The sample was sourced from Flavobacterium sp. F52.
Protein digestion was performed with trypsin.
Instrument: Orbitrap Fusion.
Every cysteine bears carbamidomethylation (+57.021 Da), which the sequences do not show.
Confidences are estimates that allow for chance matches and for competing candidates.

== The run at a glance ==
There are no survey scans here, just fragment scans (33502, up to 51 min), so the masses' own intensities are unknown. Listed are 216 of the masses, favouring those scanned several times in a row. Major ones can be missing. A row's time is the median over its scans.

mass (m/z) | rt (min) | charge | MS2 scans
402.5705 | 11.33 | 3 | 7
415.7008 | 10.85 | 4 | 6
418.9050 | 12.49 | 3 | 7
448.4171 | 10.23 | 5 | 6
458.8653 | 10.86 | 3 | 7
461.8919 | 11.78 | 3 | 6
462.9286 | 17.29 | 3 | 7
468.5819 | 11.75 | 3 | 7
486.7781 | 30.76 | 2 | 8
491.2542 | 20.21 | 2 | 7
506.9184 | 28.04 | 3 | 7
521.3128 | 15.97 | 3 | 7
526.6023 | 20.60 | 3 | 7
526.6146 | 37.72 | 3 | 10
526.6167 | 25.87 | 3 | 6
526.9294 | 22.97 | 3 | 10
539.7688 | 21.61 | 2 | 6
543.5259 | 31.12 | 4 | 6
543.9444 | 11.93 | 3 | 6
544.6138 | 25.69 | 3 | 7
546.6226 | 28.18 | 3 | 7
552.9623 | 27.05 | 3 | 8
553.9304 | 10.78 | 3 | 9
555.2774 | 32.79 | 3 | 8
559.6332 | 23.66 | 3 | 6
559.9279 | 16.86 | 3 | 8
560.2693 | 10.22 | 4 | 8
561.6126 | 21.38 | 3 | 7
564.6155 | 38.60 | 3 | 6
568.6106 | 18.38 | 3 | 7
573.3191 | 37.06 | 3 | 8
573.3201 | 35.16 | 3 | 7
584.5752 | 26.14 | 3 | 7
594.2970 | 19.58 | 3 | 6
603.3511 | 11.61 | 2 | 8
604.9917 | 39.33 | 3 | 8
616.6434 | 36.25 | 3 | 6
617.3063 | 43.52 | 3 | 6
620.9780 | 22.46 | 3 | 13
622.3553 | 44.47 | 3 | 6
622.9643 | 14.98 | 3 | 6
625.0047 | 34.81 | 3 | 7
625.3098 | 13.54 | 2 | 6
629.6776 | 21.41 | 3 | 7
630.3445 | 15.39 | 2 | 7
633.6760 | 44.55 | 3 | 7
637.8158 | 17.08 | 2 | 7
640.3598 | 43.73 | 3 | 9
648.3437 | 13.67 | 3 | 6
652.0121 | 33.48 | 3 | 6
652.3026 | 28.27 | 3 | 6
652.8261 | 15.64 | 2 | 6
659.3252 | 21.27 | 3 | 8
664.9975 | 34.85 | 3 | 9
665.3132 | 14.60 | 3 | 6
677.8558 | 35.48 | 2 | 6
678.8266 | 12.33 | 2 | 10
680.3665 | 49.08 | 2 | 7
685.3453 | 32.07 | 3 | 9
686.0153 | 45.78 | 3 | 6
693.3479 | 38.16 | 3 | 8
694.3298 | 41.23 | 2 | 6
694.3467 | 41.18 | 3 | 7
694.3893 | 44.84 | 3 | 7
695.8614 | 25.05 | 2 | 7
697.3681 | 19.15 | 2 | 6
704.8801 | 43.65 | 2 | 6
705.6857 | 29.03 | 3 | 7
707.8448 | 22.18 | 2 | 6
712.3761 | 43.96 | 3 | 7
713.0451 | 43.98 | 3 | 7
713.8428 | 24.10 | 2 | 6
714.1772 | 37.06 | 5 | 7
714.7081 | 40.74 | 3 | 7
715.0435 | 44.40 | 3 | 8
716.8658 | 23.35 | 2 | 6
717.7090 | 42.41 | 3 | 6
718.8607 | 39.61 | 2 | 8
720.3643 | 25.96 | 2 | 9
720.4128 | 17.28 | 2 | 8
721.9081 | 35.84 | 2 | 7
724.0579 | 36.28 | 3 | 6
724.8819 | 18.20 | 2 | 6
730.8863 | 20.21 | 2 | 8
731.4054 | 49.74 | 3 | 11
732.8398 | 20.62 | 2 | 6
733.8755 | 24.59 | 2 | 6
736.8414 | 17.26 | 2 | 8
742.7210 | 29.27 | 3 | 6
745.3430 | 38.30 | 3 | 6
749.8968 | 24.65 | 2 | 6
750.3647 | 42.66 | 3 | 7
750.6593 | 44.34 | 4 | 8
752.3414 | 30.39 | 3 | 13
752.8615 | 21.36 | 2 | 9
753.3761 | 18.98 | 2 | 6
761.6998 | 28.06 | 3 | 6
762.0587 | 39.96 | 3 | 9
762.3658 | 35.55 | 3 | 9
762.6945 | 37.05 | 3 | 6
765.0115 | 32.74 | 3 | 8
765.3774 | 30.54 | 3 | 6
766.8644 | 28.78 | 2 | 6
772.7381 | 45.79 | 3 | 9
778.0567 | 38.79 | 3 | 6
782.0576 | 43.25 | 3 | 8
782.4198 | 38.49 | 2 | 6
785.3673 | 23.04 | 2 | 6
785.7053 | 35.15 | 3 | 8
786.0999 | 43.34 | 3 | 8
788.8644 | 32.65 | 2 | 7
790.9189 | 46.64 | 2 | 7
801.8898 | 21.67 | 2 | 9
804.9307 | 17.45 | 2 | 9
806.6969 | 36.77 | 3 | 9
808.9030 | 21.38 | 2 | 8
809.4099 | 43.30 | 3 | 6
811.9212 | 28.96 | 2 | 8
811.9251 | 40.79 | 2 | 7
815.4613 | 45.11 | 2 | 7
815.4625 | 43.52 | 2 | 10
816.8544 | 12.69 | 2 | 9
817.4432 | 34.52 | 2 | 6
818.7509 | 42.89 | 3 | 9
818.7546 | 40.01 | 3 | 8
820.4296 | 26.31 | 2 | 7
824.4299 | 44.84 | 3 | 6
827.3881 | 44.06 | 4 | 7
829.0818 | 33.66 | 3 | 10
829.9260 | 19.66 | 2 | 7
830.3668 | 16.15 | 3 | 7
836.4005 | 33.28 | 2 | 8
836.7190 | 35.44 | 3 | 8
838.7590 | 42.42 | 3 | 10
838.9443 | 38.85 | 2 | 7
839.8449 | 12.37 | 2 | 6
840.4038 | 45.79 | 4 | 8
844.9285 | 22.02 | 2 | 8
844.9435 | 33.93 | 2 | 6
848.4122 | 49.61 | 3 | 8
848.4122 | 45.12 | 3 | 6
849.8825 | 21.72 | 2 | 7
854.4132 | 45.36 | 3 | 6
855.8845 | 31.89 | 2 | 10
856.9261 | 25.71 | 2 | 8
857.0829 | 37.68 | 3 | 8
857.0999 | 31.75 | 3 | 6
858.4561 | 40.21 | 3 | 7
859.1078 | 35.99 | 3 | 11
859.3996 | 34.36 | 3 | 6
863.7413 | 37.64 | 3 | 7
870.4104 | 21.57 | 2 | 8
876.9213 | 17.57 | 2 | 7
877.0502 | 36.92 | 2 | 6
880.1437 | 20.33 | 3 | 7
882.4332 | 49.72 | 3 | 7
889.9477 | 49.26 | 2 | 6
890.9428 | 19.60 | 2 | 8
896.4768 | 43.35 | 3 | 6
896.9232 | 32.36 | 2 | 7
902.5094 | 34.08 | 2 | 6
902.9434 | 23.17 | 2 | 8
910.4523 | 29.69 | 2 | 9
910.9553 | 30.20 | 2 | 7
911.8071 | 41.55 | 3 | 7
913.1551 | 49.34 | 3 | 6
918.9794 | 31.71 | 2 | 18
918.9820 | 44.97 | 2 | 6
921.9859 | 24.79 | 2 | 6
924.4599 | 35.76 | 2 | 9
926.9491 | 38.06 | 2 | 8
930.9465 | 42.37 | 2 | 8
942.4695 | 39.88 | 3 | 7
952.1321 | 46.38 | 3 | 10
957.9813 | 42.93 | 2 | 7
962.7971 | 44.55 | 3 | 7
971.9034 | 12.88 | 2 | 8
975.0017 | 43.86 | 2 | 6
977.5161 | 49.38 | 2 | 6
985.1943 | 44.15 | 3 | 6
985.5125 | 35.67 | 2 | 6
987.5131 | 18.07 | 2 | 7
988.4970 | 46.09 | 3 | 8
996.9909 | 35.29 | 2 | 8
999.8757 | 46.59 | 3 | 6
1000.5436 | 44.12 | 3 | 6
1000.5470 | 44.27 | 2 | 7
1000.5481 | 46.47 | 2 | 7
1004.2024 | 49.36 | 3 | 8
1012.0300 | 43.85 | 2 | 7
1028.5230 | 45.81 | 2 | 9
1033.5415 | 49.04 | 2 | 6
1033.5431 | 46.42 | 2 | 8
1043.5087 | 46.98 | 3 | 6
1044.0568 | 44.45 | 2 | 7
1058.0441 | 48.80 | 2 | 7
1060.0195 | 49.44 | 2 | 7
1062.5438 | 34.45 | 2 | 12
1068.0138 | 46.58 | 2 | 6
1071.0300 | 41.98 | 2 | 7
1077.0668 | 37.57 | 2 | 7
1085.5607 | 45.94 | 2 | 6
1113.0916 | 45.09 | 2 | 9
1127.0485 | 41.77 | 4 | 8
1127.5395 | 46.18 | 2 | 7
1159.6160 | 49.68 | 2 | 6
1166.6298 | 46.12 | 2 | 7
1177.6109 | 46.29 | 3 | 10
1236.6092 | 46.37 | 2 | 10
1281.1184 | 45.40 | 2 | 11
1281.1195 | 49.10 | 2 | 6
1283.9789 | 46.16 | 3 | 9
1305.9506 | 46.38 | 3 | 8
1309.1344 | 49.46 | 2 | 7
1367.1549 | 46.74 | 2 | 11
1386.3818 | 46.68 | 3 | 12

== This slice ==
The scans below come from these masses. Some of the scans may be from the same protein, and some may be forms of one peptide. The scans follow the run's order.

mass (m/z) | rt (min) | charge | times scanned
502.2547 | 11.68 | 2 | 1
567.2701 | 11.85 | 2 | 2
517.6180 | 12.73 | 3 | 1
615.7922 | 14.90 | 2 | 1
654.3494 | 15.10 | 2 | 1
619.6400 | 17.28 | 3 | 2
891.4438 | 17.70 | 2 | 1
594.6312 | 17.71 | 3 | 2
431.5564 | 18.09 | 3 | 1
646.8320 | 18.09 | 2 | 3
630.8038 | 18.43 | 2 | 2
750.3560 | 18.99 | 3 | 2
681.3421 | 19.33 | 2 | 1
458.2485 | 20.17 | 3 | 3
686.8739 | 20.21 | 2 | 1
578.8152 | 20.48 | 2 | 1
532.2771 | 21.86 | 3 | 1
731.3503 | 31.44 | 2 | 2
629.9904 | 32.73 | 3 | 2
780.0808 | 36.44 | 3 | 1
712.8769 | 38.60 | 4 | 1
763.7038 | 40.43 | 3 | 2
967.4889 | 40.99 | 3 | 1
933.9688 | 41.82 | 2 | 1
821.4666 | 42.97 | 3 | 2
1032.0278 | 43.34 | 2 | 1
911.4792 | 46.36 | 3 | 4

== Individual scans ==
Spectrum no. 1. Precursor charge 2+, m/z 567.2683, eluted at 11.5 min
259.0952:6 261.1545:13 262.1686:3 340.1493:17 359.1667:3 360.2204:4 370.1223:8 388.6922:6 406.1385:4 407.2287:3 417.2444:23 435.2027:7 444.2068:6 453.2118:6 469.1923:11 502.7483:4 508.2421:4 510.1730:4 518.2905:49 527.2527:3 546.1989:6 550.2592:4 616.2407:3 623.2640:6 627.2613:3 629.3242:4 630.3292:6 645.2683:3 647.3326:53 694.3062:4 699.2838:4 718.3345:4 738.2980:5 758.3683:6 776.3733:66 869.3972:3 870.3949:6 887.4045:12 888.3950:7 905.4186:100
Assignments: 261.1545 -> y2; 340.1493 -> b3-H2O; 360.2204 -> y3; 388.6922 -> y7^2; 417.2444 -> y4; 444.2068 -> y8-H2O^2; 453.2118 -> y8^2; 469.1923 -> b4-H2O; 502.7483 -> y9^2; 518.2905 -> y5; 616.2407 -> b5; 629.3242 -> y6-H2O; 647.3326 -> y6; 699.2838 -> b6-H2O; 758.3683 -> y7-H2O; 776.3733 -> y7; 887.4045 -> y8-H2O; 888.3950 -> y8-NH3; 905.4186 -> y8
Leading candidate: EVEEETGVNK
P(correct): 0.99

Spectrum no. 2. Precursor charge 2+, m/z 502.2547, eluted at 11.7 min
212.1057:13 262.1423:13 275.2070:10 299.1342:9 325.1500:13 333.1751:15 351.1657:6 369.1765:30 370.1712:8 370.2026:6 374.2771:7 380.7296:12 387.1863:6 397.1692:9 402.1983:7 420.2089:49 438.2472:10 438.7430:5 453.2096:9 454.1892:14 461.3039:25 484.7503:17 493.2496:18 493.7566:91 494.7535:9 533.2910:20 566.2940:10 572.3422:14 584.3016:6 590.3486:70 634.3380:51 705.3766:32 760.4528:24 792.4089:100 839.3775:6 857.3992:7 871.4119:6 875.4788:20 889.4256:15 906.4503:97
Assignments: 212.1057 -> b2; 262.1423 -> y2; 299.1342 -> b3; 333.1751 -> y3; 370.1712 -> b4; 387.1863 -> int(ISAD); 402.1983 -> y4-H2O; 420.2089 -> y4; 453.2096 -> b5-H2O; 454.1892 -> b5-NH3; 493.2496 -> prec-H2O^2; 533.2910 -> y5; 566.2940 -> b6-H2O; 584.3016 -> b6; 634.3380 -> y6; 705.3766 -> y7; 792.4089 -> y8; 857.3992 -> b9; 889.4256 -> y9-NH3; 906.4503 -> y9
Leading candidate: PNSATISADK
P(correct): 0.99
Source protein: Gliding motility protein GldM (gldM, A0AA94F0J7, Flavobacterium columnare)

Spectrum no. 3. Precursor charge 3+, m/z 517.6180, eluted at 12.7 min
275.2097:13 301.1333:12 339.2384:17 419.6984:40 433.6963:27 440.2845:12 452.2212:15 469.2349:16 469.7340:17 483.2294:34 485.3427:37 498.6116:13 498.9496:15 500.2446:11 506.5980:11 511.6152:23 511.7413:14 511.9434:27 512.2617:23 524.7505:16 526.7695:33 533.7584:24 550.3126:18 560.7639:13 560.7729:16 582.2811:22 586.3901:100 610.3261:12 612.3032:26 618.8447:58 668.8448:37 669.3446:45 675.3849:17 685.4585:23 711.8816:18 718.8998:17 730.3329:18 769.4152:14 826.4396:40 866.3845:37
Assignments: 275.2097 -> y2; 339.2384 -> int(PLK); 433.6963 -> b8^2; 440.2845 -> int(TPLK); 452.2212 -> b5; 483.2294 -> b9^2; 485.3427 -> y4; 498.6116 -> y13^3; 498.9496 -> y13^3 13C; 511.6152 -> prec-H2O^3; 511.9434 -> prec-NH3^3; 524.7505 -> b10-H2O^2; 533.7584 -> b10^2; 550.3126 -> y9^2; 582.2811 -> b11^2; 586.3901 -> y5; 610.3261 -> y10-NH3^2; 618.8447 -> y10^2; 675.3849 -> y11^2; 685.4585 -> y6; 718.8998 -> y12^2; 866.3845 -> b8
Leading candidate: GGSIHYNHVTPLKK
P(correct): 0.99

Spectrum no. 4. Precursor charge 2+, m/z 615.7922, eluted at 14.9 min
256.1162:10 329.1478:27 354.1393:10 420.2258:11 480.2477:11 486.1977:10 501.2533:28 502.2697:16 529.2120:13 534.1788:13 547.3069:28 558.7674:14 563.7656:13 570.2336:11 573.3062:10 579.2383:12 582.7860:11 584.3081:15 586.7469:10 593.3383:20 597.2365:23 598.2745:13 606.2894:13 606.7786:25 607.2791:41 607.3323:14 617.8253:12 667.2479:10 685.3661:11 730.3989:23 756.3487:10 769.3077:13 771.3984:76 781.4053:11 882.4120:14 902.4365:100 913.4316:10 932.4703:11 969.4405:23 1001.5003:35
Assignments: 329.1478 -> b3; 354.1393 -> int(SHE); 486.1977 -> b9^2; 501.2533 -> y9^2; 529.2120 -> b5-H2O; 547.3069 -> y5; 558.7674 -> y10^2; 606.7786 -> prec-H2O^2; 607.2791 -> prec-NH3^2; 667.2479 -> b6-NH3; 771.3984 -> y7; 902.4365 -> y8; 1001.5003 -> y9
Leading candidate: NDVMSHEASLK
P(correct): 0.99

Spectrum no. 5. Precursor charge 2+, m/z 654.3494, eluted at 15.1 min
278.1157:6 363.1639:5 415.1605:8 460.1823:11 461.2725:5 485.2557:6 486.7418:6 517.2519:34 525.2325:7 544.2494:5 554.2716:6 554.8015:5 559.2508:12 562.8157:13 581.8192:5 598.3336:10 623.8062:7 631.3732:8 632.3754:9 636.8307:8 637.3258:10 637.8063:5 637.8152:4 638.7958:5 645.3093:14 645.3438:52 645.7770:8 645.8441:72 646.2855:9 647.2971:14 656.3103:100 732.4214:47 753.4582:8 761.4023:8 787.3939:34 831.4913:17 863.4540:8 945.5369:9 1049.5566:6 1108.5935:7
Assignments: 363.1639 -> b3; 460.1823 -> b4-NH3; 461.2725 -> y4; 554.8015 -> y10^2; 559.2508 -> b5-NH3; 631.3732 -> y6; 645.3438 -> prec-H2O^2; 645.8441 -> prec-NH3^2; 732.4214 -> y7; 831.4913 -> y8; 945.5369 -> y9; 1108.5935 -> y10
Leading candidate: QAYNVTAVDAKK
P(correct): 0.99

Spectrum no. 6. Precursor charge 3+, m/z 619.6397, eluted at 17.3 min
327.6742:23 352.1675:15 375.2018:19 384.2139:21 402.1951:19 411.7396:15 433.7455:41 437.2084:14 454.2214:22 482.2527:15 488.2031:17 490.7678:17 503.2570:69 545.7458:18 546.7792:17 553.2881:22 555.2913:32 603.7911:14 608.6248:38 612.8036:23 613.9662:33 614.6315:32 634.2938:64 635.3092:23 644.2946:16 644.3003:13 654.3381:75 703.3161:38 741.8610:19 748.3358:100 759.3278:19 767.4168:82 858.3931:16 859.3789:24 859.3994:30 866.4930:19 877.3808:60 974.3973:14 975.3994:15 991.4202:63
Assignments: 327.6742 -> b6^2; 375.2018 -> y3; 384.2139 -> b7^2; 433.7455 -> b8^2; 454.2214 -> b4; 482.2527 -> b9-NH3^2; 490.7678 -> b9^2; 503.2570 -> y4; 545.7458 -> y9^2; 546.7792 -> b10-NH3^2; 553.2881 -> b5; 555.2913 -> b10^2; 603.7911 -> b11-NH3^2; 613.9662 -> prec-NH3^3; 634.2938 -> y5; 644.3003 -> y11-NH3^2; 654.3381 -> b6; 741.8610 -> b13^2; 748.3358 -> y6; 767.4168 -> b7; 859.3789 -> y7-H2O; 866.4930 -> b8; 877.3808 -> y7; 974.3973 -> y8-NH3; 975.3994 -> y8-NH3 13C; 991.4202 -> y8
Leading candidate: KMGHVTIVNENMQEAR
P(correct): 0.99

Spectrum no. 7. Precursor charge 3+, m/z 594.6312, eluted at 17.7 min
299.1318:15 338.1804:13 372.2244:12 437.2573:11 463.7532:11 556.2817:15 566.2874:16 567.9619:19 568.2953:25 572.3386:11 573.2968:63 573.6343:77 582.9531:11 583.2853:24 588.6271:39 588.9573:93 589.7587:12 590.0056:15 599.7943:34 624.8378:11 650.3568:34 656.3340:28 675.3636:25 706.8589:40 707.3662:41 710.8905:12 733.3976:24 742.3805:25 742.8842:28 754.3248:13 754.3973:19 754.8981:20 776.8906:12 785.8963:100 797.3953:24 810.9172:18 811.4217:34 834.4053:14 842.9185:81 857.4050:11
Assignments: 299.1318 -> b3; 338.1804 -> y2; 437.2573 -> y3; 556.2817 -> y9^2; 566.2874 -> b6-H2O; 573.2968 -> prec-CH4SO^3; 573.6343 -> prec-CH4SO^3 13C; 588.6271 -> prec-H2O^3; 588.9573 -> prec-NH3^3; 599.7943 -> y10^2; 650.3568 -> y5; 656.3340 -> y11^2; 706.8589 -> y12^2; 707.3662 -> y12^2 13C; 733.3976 -> y6-CH4SO; 742.3805 -> b8; 776.8906 -> y14-H2O^2; 785.8963 -> y14^2; 797.3953 -> y6; 810.9172 -> y15-CH4SO^2; 811.4217 -> y15-CH4SO^2 13C; 834.4053 -> y15-NH3^2; 842.9185 -> y15^2; 857.4050 -> b9
Leading candidate: PNSATISADKM[+15.9949]NVVYR
P(correct): 0.99
Source protein: Gliding motility protein GldM (gldM, A0AA94F0J7, Flavobacterium columnare)

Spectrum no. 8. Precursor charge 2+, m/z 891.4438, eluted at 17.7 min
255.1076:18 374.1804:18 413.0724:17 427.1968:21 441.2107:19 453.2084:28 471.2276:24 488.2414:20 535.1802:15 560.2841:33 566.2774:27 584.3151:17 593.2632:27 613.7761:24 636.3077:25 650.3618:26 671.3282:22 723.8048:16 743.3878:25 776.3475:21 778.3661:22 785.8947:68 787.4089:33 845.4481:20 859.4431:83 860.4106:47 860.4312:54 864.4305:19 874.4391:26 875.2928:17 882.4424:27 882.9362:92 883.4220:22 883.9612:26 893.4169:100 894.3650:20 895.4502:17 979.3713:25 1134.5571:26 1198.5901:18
Assignments: 453.2084 -> b5-H2O; 471.2276 -> b5; 584.3151 -> b6; 650.3618 -> y5; 671.3282 -> b7; 785.8947 -> y14^2; 859.4431 -> prec-CH4SO^2; 882.4424 -> prec-H2O^2; 882.9362 -> prec-NH3^2; 1198.5901 -> y10
Leading candidate: PNSATISADKM[+15.9949]NVVYR
P(correct): 0.55
Also possible: another sequence or form, 0.45
Source protein: Gliding motility protein GldM (gldM, A0AA94F0J7, Flavobacterium columnare), if the peptide is right

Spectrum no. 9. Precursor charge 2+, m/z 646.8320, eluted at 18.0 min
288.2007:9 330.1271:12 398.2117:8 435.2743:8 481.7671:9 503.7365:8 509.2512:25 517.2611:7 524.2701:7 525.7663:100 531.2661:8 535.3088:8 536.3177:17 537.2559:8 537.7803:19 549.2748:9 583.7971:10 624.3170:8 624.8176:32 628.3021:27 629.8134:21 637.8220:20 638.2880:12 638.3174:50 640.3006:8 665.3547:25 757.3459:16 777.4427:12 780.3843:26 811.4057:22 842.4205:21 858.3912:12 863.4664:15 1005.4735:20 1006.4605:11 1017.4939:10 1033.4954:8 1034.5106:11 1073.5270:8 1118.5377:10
Assignments: 288.2007 -> y2; 435.2743 -> y3; 517.2611 -> y8-NH3^2; 525.7663 -> y8^2; 536.3177 -> y4; 628.3021 -> b5; 637.8220 -> prec-H2O^2; 638.3174 -> prec-NH3^2; 665.3547 -> y5; 757.3459 -> b6; 780.3843 -> y6; 858.3912 -> b7; 1005.4735 -> b8; 1033.4954 -> y8-NH3; 1118.5377 -> b9
Leading candidate: LENRDETFIR
P(correct): 0.99

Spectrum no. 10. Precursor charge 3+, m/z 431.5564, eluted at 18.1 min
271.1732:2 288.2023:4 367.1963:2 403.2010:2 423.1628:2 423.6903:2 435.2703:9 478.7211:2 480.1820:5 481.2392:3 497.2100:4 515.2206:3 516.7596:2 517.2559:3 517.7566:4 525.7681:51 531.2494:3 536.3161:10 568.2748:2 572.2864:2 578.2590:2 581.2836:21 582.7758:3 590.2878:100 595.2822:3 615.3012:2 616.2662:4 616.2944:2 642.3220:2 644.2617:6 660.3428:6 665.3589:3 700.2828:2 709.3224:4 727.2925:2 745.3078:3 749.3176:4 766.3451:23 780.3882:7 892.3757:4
Same neutral mass as scan 9, at another charge and at about the same time. Recurring here: that scan's y2, y3, y4, y5, y6 and y8^2.
Assignments: 271.1732 -> y2-NH3; 288.2023 -> y2; 435.2703 -> y3; 515.2206 -> int(ENRD); 516.7596 -> y8-H2O^2; 517.2559 -> y8-NH3^2; 517.7566 -> y8-NH3^2 13C; 525.7681 -> y8^2; 536.3161 -> y4; 581.2836 -> y9-H2O^2; 590.2878 -> y9^2; 665.3589 -> y5; 780.3882 -> y6
Leading candidate: LENRDETFIR
P(correct): 0.99

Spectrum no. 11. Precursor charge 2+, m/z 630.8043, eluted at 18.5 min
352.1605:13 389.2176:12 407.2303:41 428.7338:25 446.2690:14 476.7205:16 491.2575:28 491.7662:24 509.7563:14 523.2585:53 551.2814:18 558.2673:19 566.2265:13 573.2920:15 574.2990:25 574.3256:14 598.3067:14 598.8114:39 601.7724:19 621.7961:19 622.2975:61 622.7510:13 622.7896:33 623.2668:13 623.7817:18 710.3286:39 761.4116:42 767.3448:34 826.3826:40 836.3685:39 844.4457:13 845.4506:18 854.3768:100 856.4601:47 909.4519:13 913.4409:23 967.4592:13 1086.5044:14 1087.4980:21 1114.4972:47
Assignments: 389.2176 -> y3-H2O; 407.2303 -> y3; 551.2814 -> y5; 621.7961 -> prec-H2O^2; 622.2975 -> prec-NH3^2; 710.3286 -> b6; 767.3448 -> b7; 826.3826 -> a8; 836.3685 -> b8-H2O; 854.3768 -> b8; 1086.5044 -> a10; 1114.4972 -> b10
Leading candidate: GGYRFEGSPYK
P(correct): 0.90

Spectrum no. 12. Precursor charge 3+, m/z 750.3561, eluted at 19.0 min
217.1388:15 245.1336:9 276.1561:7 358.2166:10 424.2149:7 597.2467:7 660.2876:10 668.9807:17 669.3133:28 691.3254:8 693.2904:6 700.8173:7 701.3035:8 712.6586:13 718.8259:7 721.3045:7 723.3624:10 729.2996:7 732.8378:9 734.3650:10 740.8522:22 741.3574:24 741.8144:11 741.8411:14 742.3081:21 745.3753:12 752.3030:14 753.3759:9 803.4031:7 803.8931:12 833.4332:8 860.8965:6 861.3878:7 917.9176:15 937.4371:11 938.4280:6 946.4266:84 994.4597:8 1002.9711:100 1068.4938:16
Assignments: 217.1388 -> a2; 245.1336 -> b2; 276.1561 -> y2; 358.2166 -> b3; 668.9807 -> y18^3; 669.3133 -> y18^3 13C; 712.6586 -> y19^3; 734.3650 -> y6; 742.3081 -> b7-H2O; 745.3753 -> y13^2; 833.4332 -> y7; 917.9176 -> y16^2; 937.4371 -> y17-H2O^2; 946.4266 -> y17^2; 994.4597 -> y18-NH3^2; 1002.9711 -> y18^2; 1068.4938 -> y19^2
Leading candidate: IMIGDDDGKEQDVVESNKEK
P(correct): 0.90

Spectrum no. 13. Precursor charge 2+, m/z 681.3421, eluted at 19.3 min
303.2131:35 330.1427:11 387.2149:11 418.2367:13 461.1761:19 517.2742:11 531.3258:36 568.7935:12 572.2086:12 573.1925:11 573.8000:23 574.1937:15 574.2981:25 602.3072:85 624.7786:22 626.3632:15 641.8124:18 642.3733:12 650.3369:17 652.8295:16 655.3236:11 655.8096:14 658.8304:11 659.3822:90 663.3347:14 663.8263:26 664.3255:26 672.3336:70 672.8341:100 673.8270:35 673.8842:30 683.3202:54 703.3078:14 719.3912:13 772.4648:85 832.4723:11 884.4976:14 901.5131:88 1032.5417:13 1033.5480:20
Assignments: 303.2131 -> y2; 330.1427 -> b4; 418.2367 -> y3; 461.1761 -> b5; 531.3258 -> y4; 572.2086 -> b6-H2O; 573.1925 -> b6-NH3; 573.8000 -> y9^2; 574.2981 -> y9^2 13C; 602.3072 -> y10^2; 652.8295 -> y11^2; 659.3822 -> y5; 672.3336 -> prec-H2O^2; 672.8341 -> prec-NH3^2; 703.3078 -> b7; 772.4648 -> y6; 884.4976 -> y7-NH3; 901.5131 -> y7; 1032.5417 -> y8
Leading candidate: GTGNMELQLDRK
P(correct): 0.99
Source protein: Transcription termination factor Rho (rho, A0A444W5M3, Flavobacterium anhuiense)

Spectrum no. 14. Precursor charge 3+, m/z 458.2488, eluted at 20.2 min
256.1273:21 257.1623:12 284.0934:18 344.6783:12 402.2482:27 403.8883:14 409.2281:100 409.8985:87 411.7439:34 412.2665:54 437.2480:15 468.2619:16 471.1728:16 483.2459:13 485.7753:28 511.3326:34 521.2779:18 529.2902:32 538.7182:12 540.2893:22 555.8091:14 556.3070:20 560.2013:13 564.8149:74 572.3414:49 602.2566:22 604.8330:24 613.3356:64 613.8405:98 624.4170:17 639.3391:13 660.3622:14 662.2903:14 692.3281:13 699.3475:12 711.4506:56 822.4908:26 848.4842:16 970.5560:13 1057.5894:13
Assignments: 256.1273 -> int(PAS); 409.2281 -> y11^3; 411.7439 -> y7-NH3^2; 412.2665 -> y3; 437.2480 -> int(SIVH); 485.7753 -> y8^2; 511.3326 -> y4; 529.2902 -> y9^2; 555.8091 -> y10-H2O^2; 556.3070 -> y10-NH3^2; 564.8149 -> y10^2; 602.2566 -> int(PASMQS); 604.8330 -> y11-NH3^2; 613.3356 -> y11^2; 624.4170 -> y5; 662.2903 -> b6; 711.4506 -> y6; 822.4908 -> y7-NH3; 970.5560 -> y8; 1057.5894 -> y9
Leading candidate: FPASMQSIVHKK
P(correct): 0.99

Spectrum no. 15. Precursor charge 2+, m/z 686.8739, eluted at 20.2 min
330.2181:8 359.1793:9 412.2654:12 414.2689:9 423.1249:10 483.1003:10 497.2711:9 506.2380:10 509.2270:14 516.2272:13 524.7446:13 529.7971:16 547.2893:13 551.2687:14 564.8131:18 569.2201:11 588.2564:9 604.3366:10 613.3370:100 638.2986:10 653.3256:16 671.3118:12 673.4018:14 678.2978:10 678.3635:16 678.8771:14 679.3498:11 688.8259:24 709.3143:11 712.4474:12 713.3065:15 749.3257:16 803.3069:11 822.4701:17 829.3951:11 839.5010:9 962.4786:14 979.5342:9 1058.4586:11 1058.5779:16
Same neutral mass as scan 14, in a different charge state and at about the same time. Recurring here: that scan's y3, y10^2 and y11^2.
Assignments: 412.2654 -> y3; 516.2272 -> b5-H2O; 564.8131 -> y10^2; 604.3366 -> y11-H2O^2; 613.3370 -> y11^2; 678.3635 -> prec-NH3^2; 749.3257 -> b7; 839.5010 -> y7
Leading candidate: FPASMQSIVHKK
P(correct): 0.90

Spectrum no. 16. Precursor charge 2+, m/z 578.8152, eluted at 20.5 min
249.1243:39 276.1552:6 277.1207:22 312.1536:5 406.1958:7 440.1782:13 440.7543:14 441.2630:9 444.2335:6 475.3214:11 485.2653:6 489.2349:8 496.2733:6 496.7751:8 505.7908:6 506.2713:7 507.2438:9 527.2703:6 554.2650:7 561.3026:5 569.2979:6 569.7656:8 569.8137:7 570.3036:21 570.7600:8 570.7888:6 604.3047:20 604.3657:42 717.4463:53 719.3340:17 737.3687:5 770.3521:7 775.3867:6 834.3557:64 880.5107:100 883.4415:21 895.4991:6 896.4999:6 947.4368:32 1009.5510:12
Assignments: 249.1243 -> a2; 277.1207 -> b2; 406.1958 -> int(EYI); 440.1782 -> b3; 440.7543 -> y7^2; 475.3214 -> y4; 496.2733 -> y8-H2O^2; 507.2438 -> int(YIET); 569.8137 -> prec-H2O^2; 570.3036 -> prec-NH3^2; 604.3657 -> y5; 717.4463 -> y6; 880.5107 -> y7; 1009.5510 -> y8
Leading candidate: FEYIETVKK
P(correct): 0.99

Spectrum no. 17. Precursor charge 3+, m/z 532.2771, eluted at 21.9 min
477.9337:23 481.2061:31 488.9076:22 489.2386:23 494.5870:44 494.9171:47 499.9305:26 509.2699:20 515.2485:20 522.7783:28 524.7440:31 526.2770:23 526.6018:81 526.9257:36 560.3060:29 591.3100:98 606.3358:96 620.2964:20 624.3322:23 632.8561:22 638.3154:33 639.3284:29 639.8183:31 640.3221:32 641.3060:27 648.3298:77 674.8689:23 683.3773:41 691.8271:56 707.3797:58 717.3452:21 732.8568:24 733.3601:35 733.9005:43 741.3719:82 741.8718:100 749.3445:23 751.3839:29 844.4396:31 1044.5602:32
Assignments: 515.2485 -> b9-NH3^2; 522.7783 -> y9^2; 526.2770 -> prec-H2O^3; 526.6018 -> prec-NH3^3; 591.3100 -> y10^2; 606.3358 -> y5; 620.2964 -> b5-H2O; 639.3284 -> y11-H2O^2; 639.8183 -> y11-NH3^2; 640.3221 -> y11-NH3^2 13C; 648.3298 -> y11^2; 707.3797 -> y6; 732.8568 -> y12-NH3^2; 733.3601 -> y12-NH3^2 13C; 741.3719 -> y12^2; 741.8718 -> y12^2 13C; 751.3839 -> b6; 844.4396 -> y7; 1044.5602 -> y9
Leading candidate: IWNHSLHTGQVFR
P(correct): 0.99

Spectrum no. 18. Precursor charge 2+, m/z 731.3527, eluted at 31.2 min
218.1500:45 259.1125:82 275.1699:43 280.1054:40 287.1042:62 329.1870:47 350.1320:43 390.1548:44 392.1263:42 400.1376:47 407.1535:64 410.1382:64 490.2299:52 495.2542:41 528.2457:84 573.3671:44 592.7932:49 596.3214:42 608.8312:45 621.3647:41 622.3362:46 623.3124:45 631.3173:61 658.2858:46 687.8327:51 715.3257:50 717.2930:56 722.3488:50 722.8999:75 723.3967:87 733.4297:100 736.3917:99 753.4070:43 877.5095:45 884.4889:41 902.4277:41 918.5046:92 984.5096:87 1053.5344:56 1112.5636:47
Assignments: 218.1500 -> y2; 350.1320 -> b3; 407.1535 -> int(YDQ); 495.2542 -> y4; 623.3124 -> y5; 722.3488 -> prec-H2O^2; 736.3917 -> y6; 984.5096 -> y8; 1112.5636 -> y9
Leading candidate: AYDQTFLQNYAK
P(correct): 0.99
Source protein: Hydrophobic/amphiphilic exporter-1, HAE1 family (SAMN02927916_4083, A0ABY0M1Q5, Flavobacterium anhuiense)

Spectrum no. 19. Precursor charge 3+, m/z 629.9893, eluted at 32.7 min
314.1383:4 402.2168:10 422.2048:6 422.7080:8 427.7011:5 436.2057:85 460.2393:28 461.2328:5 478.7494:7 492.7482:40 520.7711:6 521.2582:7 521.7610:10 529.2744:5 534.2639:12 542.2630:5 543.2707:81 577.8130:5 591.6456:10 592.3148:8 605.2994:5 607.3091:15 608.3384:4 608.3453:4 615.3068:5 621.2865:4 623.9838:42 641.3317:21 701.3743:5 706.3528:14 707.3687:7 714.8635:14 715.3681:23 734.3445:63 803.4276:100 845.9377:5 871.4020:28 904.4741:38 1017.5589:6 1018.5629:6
Assignments: 402.2168 -> y7^2; 436.2057 -> b7^2; 460.2393 -> y4; 492.7482 -> b8^2; 534.2639 -> b9-H2O^2; 543.2707 -> b9^2; 577.8130 -> y10^2; 591.6456 -> y15^3; 605.2994 -> b5; 607.3091 -> y5; 623.9838 -> prec-H2O^3; 641.3317 -> b11^2; 706.3528 -> b12-NH3^2; 714.8635 -> b12^2; 715.3681 -> b12^2 13C; 734.3445 -> b6; 803.4276 -> y7; 871.4020 -> b7; 904.4741 -> y8; 1017.5589 -> y9; 1018.5629 -> y9 13C
Leading candidate: DRVSFEHLTPVFPSEK
P(correct): 0.90
Source protein: Transcription termination factor Rho (rho, A0A444W5M3, Flavobacterium anhuiense)

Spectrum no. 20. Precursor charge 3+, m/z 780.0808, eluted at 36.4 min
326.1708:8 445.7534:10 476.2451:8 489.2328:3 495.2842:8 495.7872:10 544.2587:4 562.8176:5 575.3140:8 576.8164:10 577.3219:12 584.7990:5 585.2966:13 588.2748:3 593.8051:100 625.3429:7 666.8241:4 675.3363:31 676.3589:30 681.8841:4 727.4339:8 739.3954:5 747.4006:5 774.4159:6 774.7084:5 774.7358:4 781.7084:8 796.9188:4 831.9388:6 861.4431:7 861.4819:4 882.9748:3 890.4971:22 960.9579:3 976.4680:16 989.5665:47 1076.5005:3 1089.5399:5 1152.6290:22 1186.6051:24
Assignments: 326.1708 -> int(PLD); 445.7534 -> b8^2; 476.2451 -> y4; 489.2328 -> int(YPLD); 495.2842 -> b9^2; 495.7872 -> b9^2 13C; 575.3140 -> y5; 576.8164 -> b10^2; 577.3219 -> b10^2 13C; 584.7990 -> y11-H2O^2; 585.2966 -> y11-NH3^2; 593.8051 -> y11^2; 625.3429 -> b11^2; 666.8241 -> y12-NH3^2; 675.3363 -> y12^2; 676.3589 -> y6; 681.8841 -> b12^2; 727.4339 -> b7; 739.3954 -> b13^2; 747.4006 -> y7; 831.9388 -> b15^2; 861.4431 -> y8; 890.4971 -> b8; 976.4680 -> y9; 989.5665 -> b9; 1152.6290 -> b10; 1186.6051 -> y11
Leading candidate: KPTLSSLYVYPLDNATVNQSK
P(correct): 0.99
Source protein: Murein DD-endopeptidase MepM (mepM_3, A0AAC9D047, Flavobacterium anhuiense)

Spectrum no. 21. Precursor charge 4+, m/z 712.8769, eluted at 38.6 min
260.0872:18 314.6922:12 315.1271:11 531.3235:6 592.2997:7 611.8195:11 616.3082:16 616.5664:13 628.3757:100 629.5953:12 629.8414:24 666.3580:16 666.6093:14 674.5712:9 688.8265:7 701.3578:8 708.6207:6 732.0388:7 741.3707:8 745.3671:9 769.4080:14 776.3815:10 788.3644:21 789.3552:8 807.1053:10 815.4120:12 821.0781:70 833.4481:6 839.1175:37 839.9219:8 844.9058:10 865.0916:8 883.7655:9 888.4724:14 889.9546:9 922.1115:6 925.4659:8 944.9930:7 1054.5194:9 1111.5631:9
Assignments: 314.6922 -> y6^2; 531.3235 -> y5; 628.3757 -> y6; 629.5953 -> y23^4; 629.8414 -> y23^4 13C; 666.3580 -> y24^4; 666.6093 -> y24^4 13C; 708.6207 -> prec-NH3^4; 839.1175 -> y23^3; 1054.5194 -> b19^2
Leading candidate: ADFPIGDKLN[+0.9840]GEIDHIENKIPTAIAR
P(correct): 0.30
Also possible: ADFPIGDKLNGEIDHIENKIPTAIAR with an M+1 precursor, 0.10; ADFPIGDKLNGEIDHIEN[+0.9840]KIPTAIAR, 0.05; another sequence or form, 0.55

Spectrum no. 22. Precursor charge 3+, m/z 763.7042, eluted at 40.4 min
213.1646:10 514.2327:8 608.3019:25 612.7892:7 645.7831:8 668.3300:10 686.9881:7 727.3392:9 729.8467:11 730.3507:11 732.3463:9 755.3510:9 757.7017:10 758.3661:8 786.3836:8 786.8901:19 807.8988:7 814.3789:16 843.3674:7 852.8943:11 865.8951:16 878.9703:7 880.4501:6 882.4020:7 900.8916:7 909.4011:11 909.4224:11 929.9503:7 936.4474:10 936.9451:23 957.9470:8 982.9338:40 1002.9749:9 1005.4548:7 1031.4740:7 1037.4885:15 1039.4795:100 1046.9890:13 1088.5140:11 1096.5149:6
Assignments: no assignments
Leading candidate: unassigned

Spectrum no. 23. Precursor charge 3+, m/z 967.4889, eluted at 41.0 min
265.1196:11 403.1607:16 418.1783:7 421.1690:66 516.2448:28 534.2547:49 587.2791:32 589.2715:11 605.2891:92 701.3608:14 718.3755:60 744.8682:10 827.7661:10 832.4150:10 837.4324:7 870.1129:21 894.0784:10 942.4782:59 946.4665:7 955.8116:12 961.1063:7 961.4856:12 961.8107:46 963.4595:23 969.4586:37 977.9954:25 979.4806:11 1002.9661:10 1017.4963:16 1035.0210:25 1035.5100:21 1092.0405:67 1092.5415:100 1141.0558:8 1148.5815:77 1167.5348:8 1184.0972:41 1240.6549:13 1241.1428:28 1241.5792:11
Assignments: 265.1196 -> a2; 403.1607 -> b3-H2O; 421.1690 -> b3; 516.2448 -> b4-H2O; 534.2547 -> b4; 587.2791 -> b5-H2O; 605.2891 -> b5; 718.3755 -> b6; 744.8682 -> y13^2; 832.4150 -> b7; 870.1129 -> y24^3; 942.4782 -> y17^2; 946.4665 -> b8; 961.4856 -> prec-H2O^3; 961.8107 -> prec-NH3^3; 977.9954 -> y18^2; 1017.4963 -> b9; 1035.0210 -> y19^2; 1092.0405 -> y20^2; 1092.5415 -> y20^2 13C; 1148.5815 -> y21^2; 1184.0972 -> y22^2; 1240.6549 -> y23^2
Leading candidate: EYQLAINNAPNALHGGPQGYFNVVWK
P(correct): 0.90

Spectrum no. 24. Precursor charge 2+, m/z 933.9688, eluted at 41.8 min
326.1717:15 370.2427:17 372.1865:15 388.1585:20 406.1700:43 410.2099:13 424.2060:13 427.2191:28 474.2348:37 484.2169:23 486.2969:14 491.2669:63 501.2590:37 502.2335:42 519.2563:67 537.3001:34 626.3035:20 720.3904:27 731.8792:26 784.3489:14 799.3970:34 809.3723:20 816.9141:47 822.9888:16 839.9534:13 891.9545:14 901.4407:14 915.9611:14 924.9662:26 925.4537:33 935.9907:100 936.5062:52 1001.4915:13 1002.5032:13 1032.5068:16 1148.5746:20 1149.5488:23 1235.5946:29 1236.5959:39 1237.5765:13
Assignments: 388.1585 -> b4-H2O; 406.1700 -> b4; 502.2335 -> b5-NH3; 519.2563 -> b5; 537.3001 -> y4; 799.3970 -> y6; 816.9141 -> y14^2; 924.9662 -> prec-H2O^2; 925.4537 -> prec-NH3^2; 1001.4915 -> y8; 1002.5032 -> y8 13C; 1148.5746 -> y9; 1235.5946 -> y10; 1236.5959 -> y10 13C
Leading candidate: SFNGLISFTTFDKDFK
P(correct): 0.99

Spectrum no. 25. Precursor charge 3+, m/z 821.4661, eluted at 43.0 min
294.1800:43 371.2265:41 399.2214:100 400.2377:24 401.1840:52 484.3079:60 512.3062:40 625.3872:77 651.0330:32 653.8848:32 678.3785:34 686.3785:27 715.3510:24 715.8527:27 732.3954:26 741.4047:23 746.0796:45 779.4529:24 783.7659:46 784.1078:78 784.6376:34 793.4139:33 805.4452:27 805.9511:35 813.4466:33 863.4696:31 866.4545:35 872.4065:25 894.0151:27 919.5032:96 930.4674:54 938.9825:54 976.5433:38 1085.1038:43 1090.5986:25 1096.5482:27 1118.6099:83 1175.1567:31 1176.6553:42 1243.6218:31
Assignments: 294.1800 -> y2; 371.2265 -> a4; 399.2214 -> b4; 484.3079 -> a5; 512.3062 -> b5; 625.3872 -> b6; 653.8848 -> b12^2; 678.3785 -> y6; 732.3954 -> y13-H2O^2; 741.4047 -> y13^2; 746.0796 -> y20^3; 783.7659 -> y21^3; 793.4139 -> y7; 805.4452 -> y14^2; 805.9511 -> y14^2 13C; 919.5032 -> y16^2; 930.4674 -> y8; 1085.1038 -> b20^2; 1118.6099 -> y20^2; 1175.1567 -> y21^2
Leading candidate: ILGDLILDKPEVLIHDGVLDFK
P(correct): 0.99

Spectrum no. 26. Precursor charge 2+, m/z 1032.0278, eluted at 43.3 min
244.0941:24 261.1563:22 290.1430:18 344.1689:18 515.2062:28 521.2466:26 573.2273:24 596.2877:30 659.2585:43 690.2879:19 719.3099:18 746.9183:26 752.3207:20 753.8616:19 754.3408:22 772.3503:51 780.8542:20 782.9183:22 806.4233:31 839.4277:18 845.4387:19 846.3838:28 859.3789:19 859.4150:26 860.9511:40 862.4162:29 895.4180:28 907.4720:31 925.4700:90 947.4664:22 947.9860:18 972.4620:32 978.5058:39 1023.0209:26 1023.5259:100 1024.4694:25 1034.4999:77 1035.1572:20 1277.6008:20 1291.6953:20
Assignments: 515.2062 -> b5; 521.2466 -> y5; 659.2585 -> b7; 754.3408 -> b8-H2O; 772.3503 -> b8; 806.4233 -> y8; 859.3789 -> b9; 860.9511 -> y18^2; 907.4720 -> y9; 925.4700 -> y19^2; 972.4620 -> b10; 978.5058 -> y10; 1023.0209 -> prec-H2O^2; 1023.5259 -> prec-NH3^2; 1291.6953 -> y13
Leading candidate: NVEN[+0.9840]GGSLSIIATALTETGSK
P(correct): 0.70
Also possible: N[+0.9840]VENGGSLSIIATALTETGSK, 0.25
Positional isomers that this scan does not fully resolve.
Source protein: Transcription termination factor Rho (rho, A0A444W5M3, Flavobacterium anhuiense)

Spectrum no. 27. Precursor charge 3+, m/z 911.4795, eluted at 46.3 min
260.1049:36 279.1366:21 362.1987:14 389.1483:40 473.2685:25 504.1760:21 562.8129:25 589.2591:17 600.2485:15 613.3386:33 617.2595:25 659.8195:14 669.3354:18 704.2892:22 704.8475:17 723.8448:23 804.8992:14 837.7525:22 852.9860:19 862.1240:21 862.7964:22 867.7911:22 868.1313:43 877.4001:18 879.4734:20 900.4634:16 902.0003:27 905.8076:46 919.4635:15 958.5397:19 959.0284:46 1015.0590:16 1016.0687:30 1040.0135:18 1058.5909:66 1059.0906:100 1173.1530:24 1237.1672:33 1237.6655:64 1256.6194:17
Assignments: 260.1049 -> b2; 389.1483 -> b3; 473.2685 -> y8^2; 504.1760 -> b4; 617.2595 -> b5; 704.2892 -> b6; 905.8076 -> prec-NH3^3; 958.5397 -> y17^2; 1058.5909 -> y19^2; 1059.0906 -> y19^2 13C; 1237.1672 -> y22^2; 1237.6655 -> y22^2 13C
Leading candidate: MQEDISLNVANAFLQILSNKENLK
P(correct): 0.90

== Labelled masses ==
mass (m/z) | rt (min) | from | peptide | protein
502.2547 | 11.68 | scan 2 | PNSATISADK | gldM
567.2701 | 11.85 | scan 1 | EVEEETGVNK | -
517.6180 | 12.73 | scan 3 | GGSIHYNHVTPLKK | -
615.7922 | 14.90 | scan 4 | NDVMSHEASLK | -
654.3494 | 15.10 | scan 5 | QAYNVTAVDAKK | -
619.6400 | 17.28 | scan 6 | KMGHVTIVNENMQEAR | -
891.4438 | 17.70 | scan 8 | PNSATISADKM[+15.9949]NVVYR (uncertain) | gldM, if the peptide is right
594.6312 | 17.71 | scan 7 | PNSATISADKM[+15.9949]NVVYR | gldM
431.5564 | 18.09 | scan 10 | LENRDETFIR | -
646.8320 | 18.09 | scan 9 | LENRDETFIR | -
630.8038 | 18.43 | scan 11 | GGYRFEGSPYK | -
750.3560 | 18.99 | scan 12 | IMIGDDDGKEQDVVESNKEK | -
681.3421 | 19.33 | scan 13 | GTGNMELQLDRK | rho
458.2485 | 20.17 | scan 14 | FPASMQSIVHKK | -
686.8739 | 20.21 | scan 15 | FPASMQSIVHKK | -
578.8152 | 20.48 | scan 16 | FEYIETVKK | -
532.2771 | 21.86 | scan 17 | IWNHSLHTGQVFR | -
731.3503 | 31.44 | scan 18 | AYDQTFLQNYAK | Hydrophobic/amphiphilic exporter-1, HAE1 family (A0ABY0M1Q5)
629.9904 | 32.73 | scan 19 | DRVSFEHLTPVFPSEK | rho
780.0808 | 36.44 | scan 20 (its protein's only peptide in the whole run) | KPTLSSLYVYPLDNATVNQSK | Murein DD-endopeptidase MepM (A0AAC9D047) (rests on one peptide)
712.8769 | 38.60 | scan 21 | ADFPIGDKLN[+0.9840]GEIDHIENKIPTAIAR (only a guess) | -
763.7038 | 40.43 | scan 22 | not assigned | -
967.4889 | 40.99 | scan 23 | EYQLAINNAPNALHGGPQGYFNVVWK | -
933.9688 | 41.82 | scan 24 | SFNGLISFTTFDKDFK | -
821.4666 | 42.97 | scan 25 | ILGDLILDKPEVLIHDGVLDFK | -
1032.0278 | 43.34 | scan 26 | NVEN[+0.9840]GGSLSIIATALTETGSK (site uncertain) | rho
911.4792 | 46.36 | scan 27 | MQEDISLNVANAFLQILSNKENLK | -

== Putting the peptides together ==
- Scans 2 and 7: 2 peptides of Gliding motility protein GldM (gldM, A0AA94F0J7, Flavobacterium columnare). These scans cover residues 322-337 of its 509 residues. Scan 8 may belong here too.
- Scans 13, 19 and 26: 3 peptides of Transcription termination factor Rho (rho, A0A444W5M3, Flavobacterium anhuiense). These scans cover residues 327-342, 501-521 and 532-543 of its 613 residues.